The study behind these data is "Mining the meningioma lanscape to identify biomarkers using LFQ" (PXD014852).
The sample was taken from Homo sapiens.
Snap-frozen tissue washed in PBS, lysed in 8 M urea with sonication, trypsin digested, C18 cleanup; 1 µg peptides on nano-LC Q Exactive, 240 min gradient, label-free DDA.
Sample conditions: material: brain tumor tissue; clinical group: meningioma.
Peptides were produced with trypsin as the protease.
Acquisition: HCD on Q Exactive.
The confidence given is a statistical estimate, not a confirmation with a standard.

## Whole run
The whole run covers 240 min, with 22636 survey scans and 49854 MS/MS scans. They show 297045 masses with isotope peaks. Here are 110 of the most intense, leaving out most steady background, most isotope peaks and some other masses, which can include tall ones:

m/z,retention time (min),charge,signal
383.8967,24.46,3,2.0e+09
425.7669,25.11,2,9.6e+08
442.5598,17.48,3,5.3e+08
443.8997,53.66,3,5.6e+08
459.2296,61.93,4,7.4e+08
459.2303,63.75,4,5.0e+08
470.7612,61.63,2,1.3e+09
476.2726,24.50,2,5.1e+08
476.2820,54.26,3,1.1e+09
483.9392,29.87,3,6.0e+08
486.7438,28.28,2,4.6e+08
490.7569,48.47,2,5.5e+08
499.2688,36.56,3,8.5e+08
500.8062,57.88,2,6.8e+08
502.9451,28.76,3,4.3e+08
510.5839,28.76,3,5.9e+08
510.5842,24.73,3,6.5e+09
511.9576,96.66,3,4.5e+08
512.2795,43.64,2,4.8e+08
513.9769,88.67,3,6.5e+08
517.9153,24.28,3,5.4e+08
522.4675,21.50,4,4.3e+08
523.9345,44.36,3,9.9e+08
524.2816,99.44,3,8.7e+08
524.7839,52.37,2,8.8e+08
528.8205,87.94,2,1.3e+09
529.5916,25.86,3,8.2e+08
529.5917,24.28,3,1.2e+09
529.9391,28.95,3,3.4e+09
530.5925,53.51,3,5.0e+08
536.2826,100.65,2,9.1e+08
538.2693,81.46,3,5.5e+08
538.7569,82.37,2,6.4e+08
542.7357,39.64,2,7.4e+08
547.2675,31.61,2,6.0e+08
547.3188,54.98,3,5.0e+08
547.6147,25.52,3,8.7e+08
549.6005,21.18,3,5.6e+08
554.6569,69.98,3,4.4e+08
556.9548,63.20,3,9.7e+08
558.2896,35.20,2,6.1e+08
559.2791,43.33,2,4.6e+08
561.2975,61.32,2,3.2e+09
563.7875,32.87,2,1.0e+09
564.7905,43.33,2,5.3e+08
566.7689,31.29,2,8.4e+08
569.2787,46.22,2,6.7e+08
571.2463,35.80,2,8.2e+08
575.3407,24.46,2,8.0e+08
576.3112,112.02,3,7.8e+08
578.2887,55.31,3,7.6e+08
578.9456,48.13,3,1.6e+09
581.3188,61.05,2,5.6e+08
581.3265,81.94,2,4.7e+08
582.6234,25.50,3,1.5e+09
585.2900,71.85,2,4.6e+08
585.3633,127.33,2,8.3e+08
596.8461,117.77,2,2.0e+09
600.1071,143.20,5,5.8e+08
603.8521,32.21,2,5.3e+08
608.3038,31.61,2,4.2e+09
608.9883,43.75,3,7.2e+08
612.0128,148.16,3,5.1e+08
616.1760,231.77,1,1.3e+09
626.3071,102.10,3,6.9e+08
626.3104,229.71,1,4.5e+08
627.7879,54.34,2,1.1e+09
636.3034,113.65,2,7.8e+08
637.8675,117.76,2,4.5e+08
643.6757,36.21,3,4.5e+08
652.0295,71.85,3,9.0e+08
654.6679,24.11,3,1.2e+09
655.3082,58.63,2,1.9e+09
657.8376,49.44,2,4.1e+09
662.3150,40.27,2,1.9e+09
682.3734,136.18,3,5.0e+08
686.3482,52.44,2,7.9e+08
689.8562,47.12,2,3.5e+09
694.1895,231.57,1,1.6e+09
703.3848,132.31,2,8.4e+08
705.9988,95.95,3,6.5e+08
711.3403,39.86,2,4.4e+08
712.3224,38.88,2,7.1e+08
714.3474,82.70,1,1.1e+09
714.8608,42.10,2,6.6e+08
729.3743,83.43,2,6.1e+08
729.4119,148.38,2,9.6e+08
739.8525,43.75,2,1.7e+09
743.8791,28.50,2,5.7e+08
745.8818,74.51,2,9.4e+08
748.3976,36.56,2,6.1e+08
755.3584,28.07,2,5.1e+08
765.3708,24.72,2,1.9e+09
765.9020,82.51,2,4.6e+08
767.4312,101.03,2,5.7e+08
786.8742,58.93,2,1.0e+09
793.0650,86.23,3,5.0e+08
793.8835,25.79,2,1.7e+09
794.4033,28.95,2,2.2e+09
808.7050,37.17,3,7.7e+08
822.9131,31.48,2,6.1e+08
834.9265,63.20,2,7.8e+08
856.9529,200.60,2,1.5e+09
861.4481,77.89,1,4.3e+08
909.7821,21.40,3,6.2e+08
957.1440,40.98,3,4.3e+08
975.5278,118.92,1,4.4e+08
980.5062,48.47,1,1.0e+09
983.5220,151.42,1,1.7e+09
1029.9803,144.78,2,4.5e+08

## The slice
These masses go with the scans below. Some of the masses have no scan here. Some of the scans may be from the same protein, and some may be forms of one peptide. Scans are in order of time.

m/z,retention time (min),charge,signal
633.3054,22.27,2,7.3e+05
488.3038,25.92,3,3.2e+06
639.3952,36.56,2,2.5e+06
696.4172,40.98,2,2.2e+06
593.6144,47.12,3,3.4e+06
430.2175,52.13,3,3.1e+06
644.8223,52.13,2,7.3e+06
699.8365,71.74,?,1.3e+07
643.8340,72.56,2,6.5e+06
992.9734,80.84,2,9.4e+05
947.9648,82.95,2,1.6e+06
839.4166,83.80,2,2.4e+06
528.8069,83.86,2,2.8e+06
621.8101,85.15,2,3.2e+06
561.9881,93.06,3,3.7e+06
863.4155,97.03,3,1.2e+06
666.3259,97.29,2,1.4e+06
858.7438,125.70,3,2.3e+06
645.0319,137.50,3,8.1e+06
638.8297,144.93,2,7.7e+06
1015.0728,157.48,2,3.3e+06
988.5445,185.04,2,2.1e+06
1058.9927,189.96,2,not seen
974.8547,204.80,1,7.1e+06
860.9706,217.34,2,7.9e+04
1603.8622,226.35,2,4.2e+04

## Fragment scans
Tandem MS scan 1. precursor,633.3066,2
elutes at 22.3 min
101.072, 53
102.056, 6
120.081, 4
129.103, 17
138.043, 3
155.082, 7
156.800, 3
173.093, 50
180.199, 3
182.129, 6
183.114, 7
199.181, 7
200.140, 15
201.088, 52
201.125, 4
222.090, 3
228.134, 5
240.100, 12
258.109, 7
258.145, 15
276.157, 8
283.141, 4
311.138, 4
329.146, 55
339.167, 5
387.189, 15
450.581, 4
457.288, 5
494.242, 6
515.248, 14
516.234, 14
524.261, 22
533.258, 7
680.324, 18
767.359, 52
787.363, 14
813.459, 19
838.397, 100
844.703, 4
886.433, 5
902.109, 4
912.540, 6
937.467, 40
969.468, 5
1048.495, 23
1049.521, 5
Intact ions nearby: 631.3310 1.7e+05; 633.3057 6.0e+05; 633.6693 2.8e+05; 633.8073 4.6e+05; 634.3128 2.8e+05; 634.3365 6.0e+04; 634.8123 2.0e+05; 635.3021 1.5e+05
Call: AEQVASFQEEK
Conf.: near certain
What each peak is: imm. Q 101.072, imm. E 102.056, imm. F 120.081, y1-H2O 129.103, a2 173.093, internal-QV-CO 200.140, b2 201.088, internal-QV 228.134, internal-EQ-H2O 240.100, internal-EQ 258.109, y2-H2O 258.145, y2 276.157, b3-H2O 311.138, b3 329.146, y3-H2O 387.189, y4-H2O 515.248, y4-NH3 516.234, y9-H2O(2+) 524.261, y4 533.258, y5 680.324, y6 767.359, y7 838.397, y8 937.467, y9-NH3 1048.495

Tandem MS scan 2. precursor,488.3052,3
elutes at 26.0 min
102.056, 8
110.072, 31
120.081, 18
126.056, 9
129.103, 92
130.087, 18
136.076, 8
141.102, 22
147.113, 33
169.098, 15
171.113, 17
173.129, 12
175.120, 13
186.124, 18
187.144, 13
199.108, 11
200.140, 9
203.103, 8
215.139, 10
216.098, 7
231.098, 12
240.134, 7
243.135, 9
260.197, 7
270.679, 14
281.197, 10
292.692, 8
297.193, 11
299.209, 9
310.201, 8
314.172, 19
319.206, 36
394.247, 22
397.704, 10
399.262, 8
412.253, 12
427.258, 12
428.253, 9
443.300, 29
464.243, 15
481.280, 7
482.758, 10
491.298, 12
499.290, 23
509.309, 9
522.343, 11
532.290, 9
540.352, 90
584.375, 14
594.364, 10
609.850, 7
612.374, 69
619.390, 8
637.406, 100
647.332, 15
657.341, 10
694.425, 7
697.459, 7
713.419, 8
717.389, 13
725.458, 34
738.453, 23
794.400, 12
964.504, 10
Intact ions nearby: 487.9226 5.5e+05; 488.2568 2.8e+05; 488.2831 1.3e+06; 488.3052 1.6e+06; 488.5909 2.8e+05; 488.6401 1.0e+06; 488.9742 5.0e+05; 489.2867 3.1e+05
Call: GKLEAIITPPPAKK
Conf.: near certain
What each peak is: imm. E 102.056, y1-H2O 129.103, y1-NH3 130.087, b3-H2O(2+) 141.102, y1 147.113, b2-NH3 169.098, internal-TP-CO 171.113, b2 186.124, internal-IT-CO 187.144, internal-TP 199.108, internal-AK 200.140, internal-IT 215.139, internal-LE 243.135, y5(2+) 270.679, b3-H2O 281.197, internal-PAK 297.193, b3 299.209, internal-LEA 314.172, y6(2+) 319.206, internal-PPAK 394.247, internal-AIIT 399.262, internal-LEAI 427.258, b4 428.253, y4 443.300, b5-H2O 481.280, internal-PPPAK 491.298, b5 499.290, y5 540.352, a6 584.375, b6-H2O 594.364, b6 612.374, y6 637.406, a7 697.459, b7 725.458, y7 738.453

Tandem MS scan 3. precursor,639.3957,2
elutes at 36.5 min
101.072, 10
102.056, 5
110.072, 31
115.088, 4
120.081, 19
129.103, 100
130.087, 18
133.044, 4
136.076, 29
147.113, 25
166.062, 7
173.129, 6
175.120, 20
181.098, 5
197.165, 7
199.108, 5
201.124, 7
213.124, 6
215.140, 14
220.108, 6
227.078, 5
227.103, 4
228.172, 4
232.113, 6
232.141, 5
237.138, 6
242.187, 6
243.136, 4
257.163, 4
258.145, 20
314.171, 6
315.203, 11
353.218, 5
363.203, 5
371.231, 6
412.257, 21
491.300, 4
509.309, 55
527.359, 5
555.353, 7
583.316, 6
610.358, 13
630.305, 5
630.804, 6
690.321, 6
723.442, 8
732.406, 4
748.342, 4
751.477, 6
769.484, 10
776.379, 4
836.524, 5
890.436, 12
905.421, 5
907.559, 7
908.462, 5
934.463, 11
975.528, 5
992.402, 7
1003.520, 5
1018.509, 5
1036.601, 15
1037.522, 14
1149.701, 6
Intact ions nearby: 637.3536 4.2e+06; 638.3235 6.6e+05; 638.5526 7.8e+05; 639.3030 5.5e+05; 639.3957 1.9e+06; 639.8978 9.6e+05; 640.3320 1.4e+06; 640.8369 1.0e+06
Call: KLEAIITPPPAK
Conf.: near certain
What each peak is: imm. E 102.056, y1-H2O 129.103, y1-NH3 130.087, y1 147.113, y2-NH3 201.124, b2 242.187, internal-LEA 314.171, y3 315.203, b3-H2O 353.218, internal-PPPA 363.203, b3 371.231, y4 412.257, y5 509.309, a5 527.359, b5 555.353, y6 610.358, y7 723.442, b7-H2O 751.477, b7 769.484, y8 836.524, y9 907.559, y10 1036.601, y11 1149.701

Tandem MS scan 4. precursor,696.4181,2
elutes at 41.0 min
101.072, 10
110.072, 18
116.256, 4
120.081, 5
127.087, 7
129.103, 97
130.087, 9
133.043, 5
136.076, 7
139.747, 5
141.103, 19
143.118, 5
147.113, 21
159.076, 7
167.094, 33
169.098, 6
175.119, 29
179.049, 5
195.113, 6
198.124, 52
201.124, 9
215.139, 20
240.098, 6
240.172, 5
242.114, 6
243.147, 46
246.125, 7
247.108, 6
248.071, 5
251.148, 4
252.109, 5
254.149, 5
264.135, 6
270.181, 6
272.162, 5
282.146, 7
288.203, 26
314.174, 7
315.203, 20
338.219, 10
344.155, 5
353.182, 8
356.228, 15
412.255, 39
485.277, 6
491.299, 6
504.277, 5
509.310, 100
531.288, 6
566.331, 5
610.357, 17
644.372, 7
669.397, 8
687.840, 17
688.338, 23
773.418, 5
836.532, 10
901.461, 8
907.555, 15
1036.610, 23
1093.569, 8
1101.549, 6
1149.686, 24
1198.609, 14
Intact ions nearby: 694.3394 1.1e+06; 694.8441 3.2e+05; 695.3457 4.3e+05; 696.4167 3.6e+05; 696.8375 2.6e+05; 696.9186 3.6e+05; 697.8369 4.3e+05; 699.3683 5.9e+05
Against scan 3, this peptide measures about 114.04 Da heavier. Shared peaks include scan 3's y3, y4, y5, y6, y8, y9, y10 and y11. Moved by the same mass: that scan's b2 to 356.228 (b3 here), b3 to 485.277 (b4 here), b5 to 669.397 (b6 here).
Call: (cam)-GKLEAIITPPPAK
Conf.: likely
What each peak is: y1-H2O 129.103, y1-NH3 130.087, internal-PA-CO 141.103, y1 147.113, internal-PA 169.098, internal-PP 195.113, y2-NH3 201.124, internal-IT 215.139, b2 243.147, internal-LEA 314.174, y3 315.203, b3-H2O 338.219, b3 356.228, y4 412.255, b4 485.277, y5 509.310, y11-H2O(2+) 566.331, y6 610.357, b6 669.397, y8 836.532, y9 907.555, y10 1036.610, y11 1149.686

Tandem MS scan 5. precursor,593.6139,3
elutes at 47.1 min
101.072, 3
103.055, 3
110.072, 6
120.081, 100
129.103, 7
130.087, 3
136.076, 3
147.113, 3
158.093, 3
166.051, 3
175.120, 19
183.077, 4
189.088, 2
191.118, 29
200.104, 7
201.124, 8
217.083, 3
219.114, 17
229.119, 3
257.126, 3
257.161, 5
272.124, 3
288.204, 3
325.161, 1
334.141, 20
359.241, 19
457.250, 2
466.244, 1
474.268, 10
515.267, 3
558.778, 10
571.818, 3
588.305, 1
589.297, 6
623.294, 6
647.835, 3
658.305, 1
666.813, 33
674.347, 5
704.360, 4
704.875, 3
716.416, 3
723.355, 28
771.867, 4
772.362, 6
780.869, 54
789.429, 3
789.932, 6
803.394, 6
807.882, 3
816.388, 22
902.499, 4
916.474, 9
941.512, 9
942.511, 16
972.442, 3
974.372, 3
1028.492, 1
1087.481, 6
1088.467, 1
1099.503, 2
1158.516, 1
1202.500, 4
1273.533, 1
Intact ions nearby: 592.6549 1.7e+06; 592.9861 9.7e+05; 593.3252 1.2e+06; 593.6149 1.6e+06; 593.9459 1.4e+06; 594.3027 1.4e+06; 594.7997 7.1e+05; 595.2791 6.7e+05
Call: none found

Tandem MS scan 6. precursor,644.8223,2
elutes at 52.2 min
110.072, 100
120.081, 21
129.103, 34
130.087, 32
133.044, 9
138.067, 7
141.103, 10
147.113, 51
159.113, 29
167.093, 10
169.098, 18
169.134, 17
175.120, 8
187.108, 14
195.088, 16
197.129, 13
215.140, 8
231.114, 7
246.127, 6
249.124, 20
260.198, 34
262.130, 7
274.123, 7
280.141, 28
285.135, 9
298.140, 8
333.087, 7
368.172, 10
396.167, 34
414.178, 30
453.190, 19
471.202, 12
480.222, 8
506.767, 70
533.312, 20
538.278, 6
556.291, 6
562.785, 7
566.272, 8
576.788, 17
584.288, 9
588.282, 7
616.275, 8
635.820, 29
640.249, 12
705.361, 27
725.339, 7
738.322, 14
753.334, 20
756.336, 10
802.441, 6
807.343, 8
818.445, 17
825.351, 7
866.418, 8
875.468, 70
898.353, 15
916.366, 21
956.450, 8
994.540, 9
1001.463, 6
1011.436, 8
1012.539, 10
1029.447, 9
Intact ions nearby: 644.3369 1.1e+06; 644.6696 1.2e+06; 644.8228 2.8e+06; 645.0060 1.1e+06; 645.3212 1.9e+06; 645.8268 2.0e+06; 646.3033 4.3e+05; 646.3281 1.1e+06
Call: EFHGLGDC(cam)IIK
Conf.: near certain
What each peak is: imm. H 110.072, imm. F 120.081, y1-H2O 129.103, y1-NH3 130.087, imm. C(cam) 133.044, y1 147.113, internal-HG-CO 167.093, internal-HG 195.088, internal-C(cam)I-CO 246.127, a2 249.124, y2 260.198, internal-C(cam)I 274.123, internal-FH 285.135, internal-GDC(cam) 333.087, b3-H2O 396.167, b3 414.178, b4-H2O 453.190, b4 471.202, y9(2+) 506.767, y4 533.312, a5 556.291, b5-H2O 566.272, b5 584.288, parent-H2O(2+) 635.820, y6 705.361, b7-H2O 738.322, b7 756.336, y7 818.445, y8 875.468, b8-H2O 898.353, b8 916.366, b9-H2O 1011.436, b9 1029.447

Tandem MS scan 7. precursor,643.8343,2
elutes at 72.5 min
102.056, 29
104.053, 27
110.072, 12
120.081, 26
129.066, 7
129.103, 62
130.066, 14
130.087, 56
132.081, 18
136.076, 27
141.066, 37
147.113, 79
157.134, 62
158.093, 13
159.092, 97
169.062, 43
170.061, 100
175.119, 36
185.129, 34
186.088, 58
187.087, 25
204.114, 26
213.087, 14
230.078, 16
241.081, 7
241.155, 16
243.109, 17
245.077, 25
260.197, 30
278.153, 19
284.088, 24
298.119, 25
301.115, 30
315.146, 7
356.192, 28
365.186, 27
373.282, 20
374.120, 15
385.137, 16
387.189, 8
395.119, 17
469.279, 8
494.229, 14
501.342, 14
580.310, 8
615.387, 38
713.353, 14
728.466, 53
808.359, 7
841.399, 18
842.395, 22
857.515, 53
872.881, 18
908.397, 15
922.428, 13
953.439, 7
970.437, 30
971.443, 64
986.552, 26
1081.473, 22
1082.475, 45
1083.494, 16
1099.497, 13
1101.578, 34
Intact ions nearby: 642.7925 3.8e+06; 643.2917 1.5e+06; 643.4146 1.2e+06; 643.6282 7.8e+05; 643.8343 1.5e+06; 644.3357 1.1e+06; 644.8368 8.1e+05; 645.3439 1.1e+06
Call: ANDEELNQLLK
Conf.: near certain
What each peak is: imm. E 102.056, y1-H2O 129.103, y1-NH3 130.087, y1 147.113, a2 158.093, b2-NH3 169.062, b2 186.088, y2 260.197, b3-NH3 284.088, b3 301.115, internal-LNQ 356.192, y3 373.282, internal-DEE 374.120, internal-LNQL 469.279, y4 501.342, y5 615.387, y6 728.466, y7 857.515, y8 986.552, y9 1101.578

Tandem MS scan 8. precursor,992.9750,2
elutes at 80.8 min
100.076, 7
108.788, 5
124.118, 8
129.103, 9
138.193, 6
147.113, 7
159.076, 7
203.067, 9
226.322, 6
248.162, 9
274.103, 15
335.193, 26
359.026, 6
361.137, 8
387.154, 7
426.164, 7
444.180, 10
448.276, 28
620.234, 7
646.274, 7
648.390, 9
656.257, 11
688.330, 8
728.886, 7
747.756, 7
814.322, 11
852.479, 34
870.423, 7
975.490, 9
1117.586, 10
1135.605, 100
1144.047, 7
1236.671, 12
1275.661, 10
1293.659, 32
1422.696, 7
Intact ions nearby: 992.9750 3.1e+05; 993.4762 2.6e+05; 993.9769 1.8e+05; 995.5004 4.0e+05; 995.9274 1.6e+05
Call: SADSTTEGTPADGFTVLSTK
Conf.: near certain
What each peak is: y1-H2O 129.103, y1 147.113, b2 159.076, internal-DS 203.067, y2 248.162, b3 274.103, y3 335.193, b4 361.137, b5-H2O 444.180, y4 448.276, y6 648.390, y8 852.479, y11-H2O 1117.586, y11 1135.605, y12 1236.671, y13-H2O 1275.661, y13 1293.659, y14 1422.696

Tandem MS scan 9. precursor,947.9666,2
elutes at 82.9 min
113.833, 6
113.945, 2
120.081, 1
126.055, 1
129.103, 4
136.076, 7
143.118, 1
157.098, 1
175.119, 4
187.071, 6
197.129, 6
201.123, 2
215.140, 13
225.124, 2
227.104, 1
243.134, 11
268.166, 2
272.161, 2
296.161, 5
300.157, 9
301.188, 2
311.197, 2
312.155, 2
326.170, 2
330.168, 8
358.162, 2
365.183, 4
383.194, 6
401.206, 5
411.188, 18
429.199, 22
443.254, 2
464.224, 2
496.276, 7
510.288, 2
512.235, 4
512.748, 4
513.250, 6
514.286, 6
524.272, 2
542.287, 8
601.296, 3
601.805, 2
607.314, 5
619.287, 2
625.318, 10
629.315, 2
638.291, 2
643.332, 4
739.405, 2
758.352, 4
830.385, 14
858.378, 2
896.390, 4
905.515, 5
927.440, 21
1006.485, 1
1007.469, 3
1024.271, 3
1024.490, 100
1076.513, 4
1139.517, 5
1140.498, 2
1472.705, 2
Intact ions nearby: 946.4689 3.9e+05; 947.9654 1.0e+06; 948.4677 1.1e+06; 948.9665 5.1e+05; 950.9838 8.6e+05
Call: ELADITLDPPPNC(cam)SAGPK
Conf.: near certain
What each peak is: y1-H2O 129.103, internal-AD 187.071, a2 215.140, b2-H2O 225.124, b2 243.134, b3-H2O 296.161, internal-LAD 300.157, y3 301.188, internal-DIT-H2O 312.155, internal-LDP 326.170, internal-DIT 330.168, a4 401.206, b4-H2O 411.188, b4 429.199, internal-DITL 443.254, y9(2+) 464.224, y10(2+) 512.748, a5 514.286, b5-H2O 524.272, b5 542.287, y6 619.287, b6-H2O 625.318, b6 643.332, y8 830.385, y9 927.440, y10-H2O 1006.485, y10-NH3 1007.469, y10 1024.490, y11 1139.517

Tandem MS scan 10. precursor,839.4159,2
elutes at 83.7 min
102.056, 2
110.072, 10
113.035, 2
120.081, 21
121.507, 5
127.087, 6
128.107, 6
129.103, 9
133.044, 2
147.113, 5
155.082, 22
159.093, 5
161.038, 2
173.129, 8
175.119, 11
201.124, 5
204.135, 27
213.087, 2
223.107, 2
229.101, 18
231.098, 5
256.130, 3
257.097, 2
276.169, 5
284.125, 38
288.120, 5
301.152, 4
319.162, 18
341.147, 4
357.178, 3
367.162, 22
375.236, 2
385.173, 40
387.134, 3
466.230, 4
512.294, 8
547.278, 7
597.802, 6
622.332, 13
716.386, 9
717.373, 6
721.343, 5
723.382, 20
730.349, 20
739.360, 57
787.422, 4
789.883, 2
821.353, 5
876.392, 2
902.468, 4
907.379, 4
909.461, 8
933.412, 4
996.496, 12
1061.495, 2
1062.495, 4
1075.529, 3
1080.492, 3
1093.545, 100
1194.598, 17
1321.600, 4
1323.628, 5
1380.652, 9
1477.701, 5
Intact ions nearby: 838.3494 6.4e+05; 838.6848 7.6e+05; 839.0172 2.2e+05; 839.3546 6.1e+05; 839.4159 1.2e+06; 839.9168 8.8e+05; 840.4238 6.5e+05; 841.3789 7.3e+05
Call: VTPGETPSWTGSGFVR
Conf.: near certain
What each peak is: imm. E 102.056, imm. F 120.081, internal-PG-CO 127.087, internal-PG 155.082, imm. W 159.093, a2 173.129, y1 175.119, b2 201.124, internal-ET-H2O 213.087, internal-ET 231.098, internal-TPG 256.130, internal-PGE 284.125, internal-GET 288.120, internal-TPGE 385.173, b5-H2O 466.230, y10(2+) 547.278, y11(2+) 597.802, y6 622.332, y7 723.382, y14-H2O(2+) 730.349, y14(2+) 739.360, y15(2+) 789.883, y8 909.461, y9 996.496, y10-H2O 1075.529, y10 1093.545, y11 1194.598, y12 1323.628, y13 1380.652, y14 1477.701

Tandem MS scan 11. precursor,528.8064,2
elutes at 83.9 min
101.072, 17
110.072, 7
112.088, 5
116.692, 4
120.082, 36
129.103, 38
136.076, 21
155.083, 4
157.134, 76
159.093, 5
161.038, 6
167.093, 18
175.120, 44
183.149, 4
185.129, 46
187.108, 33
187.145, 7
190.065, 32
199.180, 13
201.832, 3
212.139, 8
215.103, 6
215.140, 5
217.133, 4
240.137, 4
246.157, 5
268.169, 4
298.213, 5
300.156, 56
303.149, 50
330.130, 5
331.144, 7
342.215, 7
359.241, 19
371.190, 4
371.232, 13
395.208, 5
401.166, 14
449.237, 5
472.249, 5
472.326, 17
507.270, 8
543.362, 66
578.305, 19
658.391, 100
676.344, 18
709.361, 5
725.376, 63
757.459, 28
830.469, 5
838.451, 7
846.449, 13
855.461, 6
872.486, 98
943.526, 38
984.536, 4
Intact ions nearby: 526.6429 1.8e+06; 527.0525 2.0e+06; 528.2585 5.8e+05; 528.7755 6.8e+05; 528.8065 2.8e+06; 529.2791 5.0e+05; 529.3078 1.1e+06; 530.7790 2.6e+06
Call: LADVDAILAR
Conf.: near certain
What each peak is: imm. R-NH3 112.088, a2 157.134, y1 175.120, b2 185.129, internal-DV-CO 187.108, internal-DV 215.103, y2 246.157, internal-AIL 298.213, b3 300.156, internal-DVD 330.130, y3-NH3 342.215, y3 359.241, internal-ADVD 401.166, y4 472.326, y5 543.362, y6 658.391, y7 757.459, y8-NH3 855.461, y8 872.486, y9 943.526

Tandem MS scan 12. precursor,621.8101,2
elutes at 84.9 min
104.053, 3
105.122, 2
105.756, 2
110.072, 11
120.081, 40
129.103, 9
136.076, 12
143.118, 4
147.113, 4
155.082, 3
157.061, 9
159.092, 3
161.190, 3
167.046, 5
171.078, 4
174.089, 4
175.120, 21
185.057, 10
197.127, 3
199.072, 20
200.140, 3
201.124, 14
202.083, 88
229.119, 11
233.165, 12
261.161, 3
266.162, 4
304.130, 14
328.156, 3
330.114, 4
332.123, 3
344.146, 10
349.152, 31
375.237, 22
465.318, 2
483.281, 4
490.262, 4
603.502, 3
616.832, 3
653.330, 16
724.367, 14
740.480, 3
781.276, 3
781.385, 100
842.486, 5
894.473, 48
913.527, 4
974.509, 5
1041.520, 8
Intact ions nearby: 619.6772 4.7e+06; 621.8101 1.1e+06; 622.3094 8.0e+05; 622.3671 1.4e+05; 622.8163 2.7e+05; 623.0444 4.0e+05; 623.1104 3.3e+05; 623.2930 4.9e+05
Call: SNFLGAYDSIR
Conf.: near certain
What each peak is: imm. F 120.081, imm. Y 136.076, a2 174.089, y1 175.120, b2-NH3 185.057, internal-SI 201.124, b2 202.083, internal-FL-CO 233.165, internal-FL 261.161, b3-NH3 332.123, b3 349.152, y3 375.237, y4 490.262, y5 653.330, y6 724.367, y7 781.385, y8 894.473

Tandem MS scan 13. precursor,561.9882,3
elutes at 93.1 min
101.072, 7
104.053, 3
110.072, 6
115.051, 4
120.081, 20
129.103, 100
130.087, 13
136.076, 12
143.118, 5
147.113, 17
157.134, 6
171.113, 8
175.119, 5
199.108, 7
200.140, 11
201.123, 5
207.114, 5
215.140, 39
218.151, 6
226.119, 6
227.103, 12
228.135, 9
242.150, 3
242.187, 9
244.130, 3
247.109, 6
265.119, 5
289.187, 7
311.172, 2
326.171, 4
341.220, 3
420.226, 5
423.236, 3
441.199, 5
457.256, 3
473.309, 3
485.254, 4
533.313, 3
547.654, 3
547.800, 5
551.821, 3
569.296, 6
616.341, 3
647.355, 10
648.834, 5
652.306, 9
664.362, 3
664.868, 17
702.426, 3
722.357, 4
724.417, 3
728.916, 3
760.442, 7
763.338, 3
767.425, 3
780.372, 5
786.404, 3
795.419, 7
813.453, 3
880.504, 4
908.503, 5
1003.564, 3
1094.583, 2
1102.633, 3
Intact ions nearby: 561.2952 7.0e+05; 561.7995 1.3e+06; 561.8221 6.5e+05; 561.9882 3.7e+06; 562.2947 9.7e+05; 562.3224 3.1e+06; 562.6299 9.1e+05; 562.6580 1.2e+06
Call: (carb)-ALKPEVDKLNIMAAK
Conf.: very likely
What each peak is: imm. M 104.053, b1 115.051, y1-H2O 129.103, y1-NH3 130.087, y1 147.113, a2 200.140, y2-NH3 201.123, y2 218.151, b2 228.135, y3 289.187, internal-PEV 326.171, internal-LNI 341.220, y4 420.226, internal-PEVD 441.199, y5 533.313, y10(2+) 551.821, internal-PEVDK 569.296, y11(2+) 616.341, y6 647.355, b6-NH3 664.362, y12(2+) 664.868, y13(2+) 728.916, y7 760.442, y9 1003.564, y10 1102.633

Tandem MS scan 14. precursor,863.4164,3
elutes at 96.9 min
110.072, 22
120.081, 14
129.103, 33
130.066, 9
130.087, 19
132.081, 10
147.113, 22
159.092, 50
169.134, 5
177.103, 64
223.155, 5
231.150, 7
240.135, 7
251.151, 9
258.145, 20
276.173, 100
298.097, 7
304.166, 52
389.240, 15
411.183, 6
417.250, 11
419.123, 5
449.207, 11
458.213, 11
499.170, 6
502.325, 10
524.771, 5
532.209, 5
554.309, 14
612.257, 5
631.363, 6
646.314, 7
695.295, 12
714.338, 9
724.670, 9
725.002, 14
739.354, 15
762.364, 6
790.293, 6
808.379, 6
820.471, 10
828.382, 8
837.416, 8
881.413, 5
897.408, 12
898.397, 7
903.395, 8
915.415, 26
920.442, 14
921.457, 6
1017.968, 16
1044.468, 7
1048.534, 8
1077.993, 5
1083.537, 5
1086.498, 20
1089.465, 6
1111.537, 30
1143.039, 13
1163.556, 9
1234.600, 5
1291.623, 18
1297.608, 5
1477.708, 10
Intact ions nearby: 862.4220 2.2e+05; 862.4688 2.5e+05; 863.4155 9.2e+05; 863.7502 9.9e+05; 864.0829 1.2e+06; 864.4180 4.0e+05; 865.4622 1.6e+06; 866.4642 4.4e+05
Call: (cam)-FVIHC(cam)NSPVWGADKC(cam)EELLEK
Conf.: likely
What each peak is: imm. H 110.072, imm. F 120.081, y1-H2O 129.103, y1-NH3 130.087, y1 147.113, imm. W 159.092, a1 177.103, internal-IH-CO 223.155, internal-IH 251.151, y2-H2O 258.145, a2 276.173, internal-HC(cam) 298.097, b2 304.166, y3 389.240, internal-IHC(cam) 411.183, b3 417.250, internal-C(cam)EE 419.123, b7-H2O(2+) 449.207, b7(2+) 458.213, internal-HC(cam)NS 499.170, y4 502.325, y8(2+) 524.771, internal-C(cam)EEL 532.209, b4 554.309, y5 631.363, y11(2+) 646.314, b5 714.338, y18(3+) 724.670, y18(3+)+i 725.002, y12(2+) 739.354, y19(3+) 762.364, b6 828.382, y14(2+) 837.416, b7-H2O 897.408, b7-NH3 898.397, b7 915.415, y7 920.442, y17(2+) 1017.968, y8 1048.534, y18-NH3(2+) 1077.993, a9 1083.537, y18(2+) 1086.498, b9 1111.537, y19(2+) 1143.039, y9 1163.556, y10 1234.600, y11 1291.623, b10 1297.608, y12 1477.708

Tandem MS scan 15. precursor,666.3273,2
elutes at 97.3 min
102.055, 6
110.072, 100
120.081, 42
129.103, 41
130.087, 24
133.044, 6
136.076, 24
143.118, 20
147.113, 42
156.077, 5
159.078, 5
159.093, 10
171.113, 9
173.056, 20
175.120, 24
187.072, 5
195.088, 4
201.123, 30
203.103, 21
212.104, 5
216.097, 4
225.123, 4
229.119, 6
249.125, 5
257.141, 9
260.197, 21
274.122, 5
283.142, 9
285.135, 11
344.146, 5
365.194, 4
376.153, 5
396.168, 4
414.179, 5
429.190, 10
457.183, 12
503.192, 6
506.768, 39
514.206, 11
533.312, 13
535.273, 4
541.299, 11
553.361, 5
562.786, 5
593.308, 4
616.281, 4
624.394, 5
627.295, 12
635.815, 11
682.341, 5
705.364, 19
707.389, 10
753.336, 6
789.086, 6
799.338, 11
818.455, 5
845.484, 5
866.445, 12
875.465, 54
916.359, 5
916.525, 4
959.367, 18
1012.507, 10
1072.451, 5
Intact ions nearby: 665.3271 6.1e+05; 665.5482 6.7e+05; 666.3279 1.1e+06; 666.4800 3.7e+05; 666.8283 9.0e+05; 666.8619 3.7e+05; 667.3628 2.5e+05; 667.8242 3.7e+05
Relative to scan 6, this peptide measures about 43.01 Da heavier. Recurring here: that scan's y1, y2, y4, y6, y7, y8 and y9(2+). Shifted by that mass: scan 6's b3 to 457.183, b4 to 514.206, b5 to 627.295, b7 to 799.338, b8 to 959.367.
Call: (carb)-EFHGLGDC(cam)IIK
Conf.: very likely
What each peak is: imm. E 102.055, imm. H 110.072, imm. F 120.081, y1-H2O 129.103, y1-NH3 130.087, imm. C(cam) 133.044, internal-GL-CO 143.118, y1 147.113, internal-GL 171.113, b1 173.056, internal-HG 195.088, internal-FH-CO 257.141, y2 260.197, internal-C(cam)I 274.122, internal-FH 285.135, internal-HGLG 365.194, a3 429.190, b3 457.183, y9(2+) 506.768, b4 514.206, y4 533.312, b5 627.295, y6 705.364, b7 799.338, y7 818.455, y8 875.465, b8 959.367, b9 1072.451

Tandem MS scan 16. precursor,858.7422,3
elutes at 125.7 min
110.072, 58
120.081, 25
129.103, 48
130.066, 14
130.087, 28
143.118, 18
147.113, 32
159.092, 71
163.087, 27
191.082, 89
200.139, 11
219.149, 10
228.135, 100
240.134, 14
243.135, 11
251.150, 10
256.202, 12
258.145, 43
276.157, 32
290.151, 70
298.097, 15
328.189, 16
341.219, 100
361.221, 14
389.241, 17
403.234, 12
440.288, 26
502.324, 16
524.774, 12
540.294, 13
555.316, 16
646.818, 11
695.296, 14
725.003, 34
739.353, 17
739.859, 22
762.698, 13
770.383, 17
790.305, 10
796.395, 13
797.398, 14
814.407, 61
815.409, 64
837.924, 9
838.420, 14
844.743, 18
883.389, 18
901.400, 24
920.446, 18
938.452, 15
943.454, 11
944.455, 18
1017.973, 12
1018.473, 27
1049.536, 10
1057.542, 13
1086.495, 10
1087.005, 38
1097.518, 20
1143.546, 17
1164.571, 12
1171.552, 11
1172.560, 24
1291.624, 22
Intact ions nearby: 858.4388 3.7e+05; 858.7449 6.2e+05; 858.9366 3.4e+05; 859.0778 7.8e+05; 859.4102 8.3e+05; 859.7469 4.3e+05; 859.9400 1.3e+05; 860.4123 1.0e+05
Call: (carb)-FVIHC(cam)NSPVWGADKC(cam)EELLEK
Conf.: very likely
What each peak is: imm. H 110.072, imm. F 120.081, y1-H2O 129.103, y1-NH3 130.087, y1 147.113, imm. W 159.092, a1 163.087, b1 191.082, internal-EL 243.135, internal-IH 251.150, y2-H2O 258.145, y2 276.157, b2 290.151, internal-HC(cam) 298.097, y3 389.241, b3 403.234, y4 502.324, y8(2+) 524.774, b4 540.294, y12(2+) 739.353, y12(2+)+i 739.859, b7-H2O 883.389, b7 901.400, y7 920.446, y17(2+) 1017.973, y17(2+)+i 1018.473, y18(2+) 1086.495, b9 1097.518, y11 1291.624

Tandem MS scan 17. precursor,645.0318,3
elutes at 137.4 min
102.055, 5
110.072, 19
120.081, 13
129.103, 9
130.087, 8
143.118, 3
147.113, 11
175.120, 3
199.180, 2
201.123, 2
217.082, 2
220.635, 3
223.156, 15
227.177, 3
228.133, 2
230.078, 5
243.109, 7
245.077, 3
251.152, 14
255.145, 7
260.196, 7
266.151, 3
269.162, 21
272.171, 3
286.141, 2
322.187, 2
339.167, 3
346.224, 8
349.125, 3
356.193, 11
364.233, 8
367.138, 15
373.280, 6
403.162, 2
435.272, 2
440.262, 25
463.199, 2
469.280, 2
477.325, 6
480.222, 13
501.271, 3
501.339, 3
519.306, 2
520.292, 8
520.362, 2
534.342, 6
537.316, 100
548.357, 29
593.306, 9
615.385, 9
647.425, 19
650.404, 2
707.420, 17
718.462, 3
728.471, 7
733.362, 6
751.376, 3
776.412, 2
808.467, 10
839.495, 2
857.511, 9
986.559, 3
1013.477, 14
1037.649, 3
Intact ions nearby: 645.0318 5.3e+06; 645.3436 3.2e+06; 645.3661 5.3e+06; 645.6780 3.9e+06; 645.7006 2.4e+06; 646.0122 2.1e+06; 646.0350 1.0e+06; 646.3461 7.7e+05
Against scan 7, this peptide measures about 646.42 Da heavier. Shared peaks include scan 7's y1, y2, y3, y4, y5, y6, y7 and y8.
Call: HILLAVANDEELNQLLK
Conf.: near certain
What each peak is: imm. E 102.055, imm. H 110.072, y1-H2O 129.103, y1-NH3 130.087, y1 147.113, a2 223.156, b2 251.152, y2 260.196, b3-H2O 346.224, internal-LNQ 356.193, b3 364.233, y3 373.280, internal-LNQL 469.280, b4 477.325, y4 501.339, a5 520.362, b5 548.357, y5 615.385, b6 647.425, b7 718.462, y6 728.471, y14-H2O(2+) 776.412, y7-H2O 839.495, y7 857.511, y8 986.559
Probably co-isolated: DNHLLGTFDLTGIPPAPR [z=3] - y1 175.120, b2 230.078, y2 272.171, b3 367.138, y4 440.262, b4 480.222, y5 537.316, b5 593.306, y6 650.404, y7 707.420, b7 751.376, y8 808.467, b9 1013.477

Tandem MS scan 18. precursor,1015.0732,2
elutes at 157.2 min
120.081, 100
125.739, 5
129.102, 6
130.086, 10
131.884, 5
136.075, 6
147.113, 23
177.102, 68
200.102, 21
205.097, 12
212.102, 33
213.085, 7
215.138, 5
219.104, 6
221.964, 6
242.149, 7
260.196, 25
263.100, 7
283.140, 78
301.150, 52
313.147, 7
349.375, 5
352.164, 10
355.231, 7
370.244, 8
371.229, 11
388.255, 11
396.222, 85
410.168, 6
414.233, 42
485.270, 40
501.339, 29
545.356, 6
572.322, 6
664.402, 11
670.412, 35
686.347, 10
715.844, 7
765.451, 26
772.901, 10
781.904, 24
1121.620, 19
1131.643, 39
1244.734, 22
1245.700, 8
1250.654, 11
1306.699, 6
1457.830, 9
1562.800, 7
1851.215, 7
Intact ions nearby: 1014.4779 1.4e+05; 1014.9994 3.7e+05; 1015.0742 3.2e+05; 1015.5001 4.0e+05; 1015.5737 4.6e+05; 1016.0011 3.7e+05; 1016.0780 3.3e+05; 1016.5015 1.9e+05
Call: (carb)-GVTIASGGVLPNIHPELLAK
Conf.: very likely
What each peak is: y1-H2O 129.102, y1-NH3 130.086, y1 147.113, b2 200.102, internal-PN 212.102, internal-TI 215.138, b3-H2O 283.140, b3 301.150, b4-H2O 396.222, b4 414.233, b5 485.270, y6 670.412, b8 686.347, y10 1131.643, y11 1244.734, y14 1457.830

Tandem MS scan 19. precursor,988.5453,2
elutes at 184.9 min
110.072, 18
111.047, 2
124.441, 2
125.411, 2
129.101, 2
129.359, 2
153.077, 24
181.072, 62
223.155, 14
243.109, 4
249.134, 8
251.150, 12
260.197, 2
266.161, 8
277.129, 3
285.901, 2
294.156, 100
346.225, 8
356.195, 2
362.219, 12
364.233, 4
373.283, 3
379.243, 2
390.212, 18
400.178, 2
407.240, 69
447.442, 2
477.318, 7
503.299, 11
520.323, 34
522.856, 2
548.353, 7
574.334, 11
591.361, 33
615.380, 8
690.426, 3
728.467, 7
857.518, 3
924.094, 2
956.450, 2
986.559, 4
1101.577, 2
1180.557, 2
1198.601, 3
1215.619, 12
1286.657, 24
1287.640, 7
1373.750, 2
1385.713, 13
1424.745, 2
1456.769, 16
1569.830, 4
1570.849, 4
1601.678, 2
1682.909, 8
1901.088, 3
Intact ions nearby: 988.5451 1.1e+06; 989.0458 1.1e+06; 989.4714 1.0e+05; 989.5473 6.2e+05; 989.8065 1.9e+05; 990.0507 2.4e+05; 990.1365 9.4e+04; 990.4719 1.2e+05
Compared with scan 17, the neutral mass is about 43.00 Da heavier. The peaks in common include that scan's y2, y3, y5, y6, y7 and y8. Moved by the same mass: that scan's b2 to 294.156, b3 to 407.240, b4 to 520.323, b5 to 591.361, b6 to 690.426.
Call: (carb)-HILLAVANDEELNQLLK
Conf.: very likely
What each peak is: imm. H 110.072, y1-H2O 129.101, a1 153.077, b1 181.072, internal-NQ 243.109, y2 260.197, a2 266.161, b2 294.156, internal-LNQ 356.195, y3 373.283, a3 379.243, b3 407.240, b4 520.323, b5 591.361, y5 615.380, b6 690.426, y6 728.467, y7 857.518, y8 986.559, y9 1101.577, y10-NH3 1198.601, y10 1215.619, y11 1286.657, y12 1385.713, y13 1456.769, y14 1569.830, y15 1682.909

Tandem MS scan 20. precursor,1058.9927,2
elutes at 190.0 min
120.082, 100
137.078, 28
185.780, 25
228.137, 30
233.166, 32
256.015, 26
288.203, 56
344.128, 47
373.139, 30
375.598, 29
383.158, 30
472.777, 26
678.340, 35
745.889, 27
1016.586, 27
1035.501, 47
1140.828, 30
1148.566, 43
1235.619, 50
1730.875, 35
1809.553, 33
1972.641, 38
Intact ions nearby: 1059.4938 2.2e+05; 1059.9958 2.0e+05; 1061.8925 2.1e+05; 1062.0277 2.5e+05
Call: FLDPDMYSLLEDSTSDLR
Conf.: very likely
What each peak is: imm. F 120.082, a2 233.166, y2 288.203, internal-PDM 344.128, y6 678.340, y9 1035.501, y10 1148.566, y11 1235.619

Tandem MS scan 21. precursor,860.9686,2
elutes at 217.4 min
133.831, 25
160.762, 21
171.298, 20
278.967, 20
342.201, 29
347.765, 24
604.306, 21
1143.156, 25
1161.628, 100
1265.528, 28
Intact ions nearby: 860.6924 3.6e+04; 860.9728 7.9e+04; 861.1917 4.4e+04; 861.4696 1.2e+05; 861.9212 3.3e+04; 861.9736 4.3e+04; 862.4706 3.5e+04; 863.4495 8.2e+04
Call: DLLAFPAYLLGIDSGR
Conf.: toss-up
What each peak is: b3 342.201, y6 604.306, y11 1161.628

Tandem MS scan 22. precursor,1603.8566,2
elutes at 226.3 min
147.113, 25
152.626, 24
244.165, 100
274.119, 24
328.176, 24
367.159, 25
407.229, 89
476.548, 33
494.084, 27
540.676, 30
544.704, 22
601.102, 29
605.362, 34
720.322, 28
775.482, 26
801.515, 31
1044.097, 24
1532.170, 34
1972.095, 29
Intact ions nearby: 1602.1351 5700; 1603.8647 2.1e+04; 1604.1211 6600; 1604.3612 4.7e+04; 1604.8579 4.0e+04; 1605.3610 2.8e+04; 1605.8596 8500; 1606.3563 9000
Call: IC(cam)LAEAFLTADTILNTLQNISEGLVVYPK
Conf.: toss-up
What each peak is: y1 147.113, y2 244.165, b2 274.119, y3 407.229, y5 605.362, y7 775.482

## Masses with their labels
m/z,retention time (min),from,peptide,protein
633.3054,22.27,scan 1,AEQVASFQEEK,CTNNA1
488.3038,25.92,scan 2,GKLEAIITPPPAKK,MACROH2A1
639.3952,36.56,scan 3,KLEAIITPPPAK,MACROH2A1
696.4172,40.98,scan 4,(cam)-GKLEAIITPPPAK (uncertain),"MACROH2A1, if the peptide is right"
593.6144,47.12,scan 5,no label,-
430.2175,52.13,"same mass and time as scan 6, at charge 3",EFHGLGDC(cam)IIK,SLC25A4
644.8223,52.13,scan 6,EFHGLGDC(cam)IIK,SLC25A4
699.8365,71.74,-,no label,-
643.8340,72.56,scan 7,ANDEELNQLLK,MACROH2A1 (or a close relative)
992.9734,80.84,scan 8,SADSTTEGTPADGFTVLSTK,MACROH2A1
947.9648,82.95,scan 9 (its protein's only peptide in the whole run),ELADITLDPPPNC(cam)SAGPK,UBE2E1 (rests on one peptide)
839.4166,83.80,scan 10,VTPGETPSWTGSGFVR,LAMB2
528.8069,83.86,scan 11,LADVDAILAR,LAMB2
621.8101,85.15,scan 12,SNFLGAYDSIR,LAMB2
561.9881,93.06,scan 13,(carb)-ALKPEVDKLNIMAAK,CTNNA1
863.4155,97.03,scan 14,(cam)-FVIHC(cam)NSPVWGADKC(cam)EELLEK (uncertain),"MACROH2A1, if the peptide is right"
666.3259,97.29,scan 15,(carb)-EFHGLGDC(cam)IIK,SLC25A4
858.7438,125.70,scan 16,(carb)-FVIHC(cam)NSPVWGADKC(cam)EELLEK,MACROH2A1
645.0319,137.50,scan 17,HILLAVANDEELNQLLK,MACROH2A1 (or a close relative)
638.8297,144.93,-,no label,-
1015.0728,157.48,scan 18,(carb)-GVTIASGGVLPNIHPELLAK,MACROH2A1
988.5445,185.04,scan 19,(carb)-HILLAVANDEELNQLLK,MACROH2A1 (or a close relative)
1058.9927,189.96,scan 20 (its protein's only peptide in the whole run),FLDPDMYSLLEDSTSDLR,GPN3 (rests on one peptide)
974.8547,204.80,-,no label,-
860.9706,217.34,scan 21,DLLAFPAYLLGIDSGR (uncertain),"MYO1F, if the peptide is right"
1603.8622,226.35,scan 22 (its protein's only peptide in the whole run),IC(cam)LAEAFLTADTILNTLQNISEGLVVYPK (uncertain),"ADSL, if the peptide is right (rests on one peptide)"

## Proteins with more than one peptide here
- Scans 1 and 13: 2 peptides of Catenin alpha-1 (CTNNA1, P35221). These scans cover residues 179-193 and 685-695 of its 906 residues.
- Scans 2, 3, 7, 8, 16, 17, 18 and 19: 7 peptides of Core histone macro-H2A.1 (MACROH2A1, O75367). These scans cover residues 80-116, 122-135, 170-189 and 269-289 of its 369 residues. 2 of the peptides could also come from a close relative. Scans 4 and 14 may belong here too.
- Scans 10, 11 and 12: 3 peptides of Laminin subunit beta-2 (LAMB2, P55268). These scans cover residues 586-601, 1324-1334 and 1566-1575 of its 1798 residues.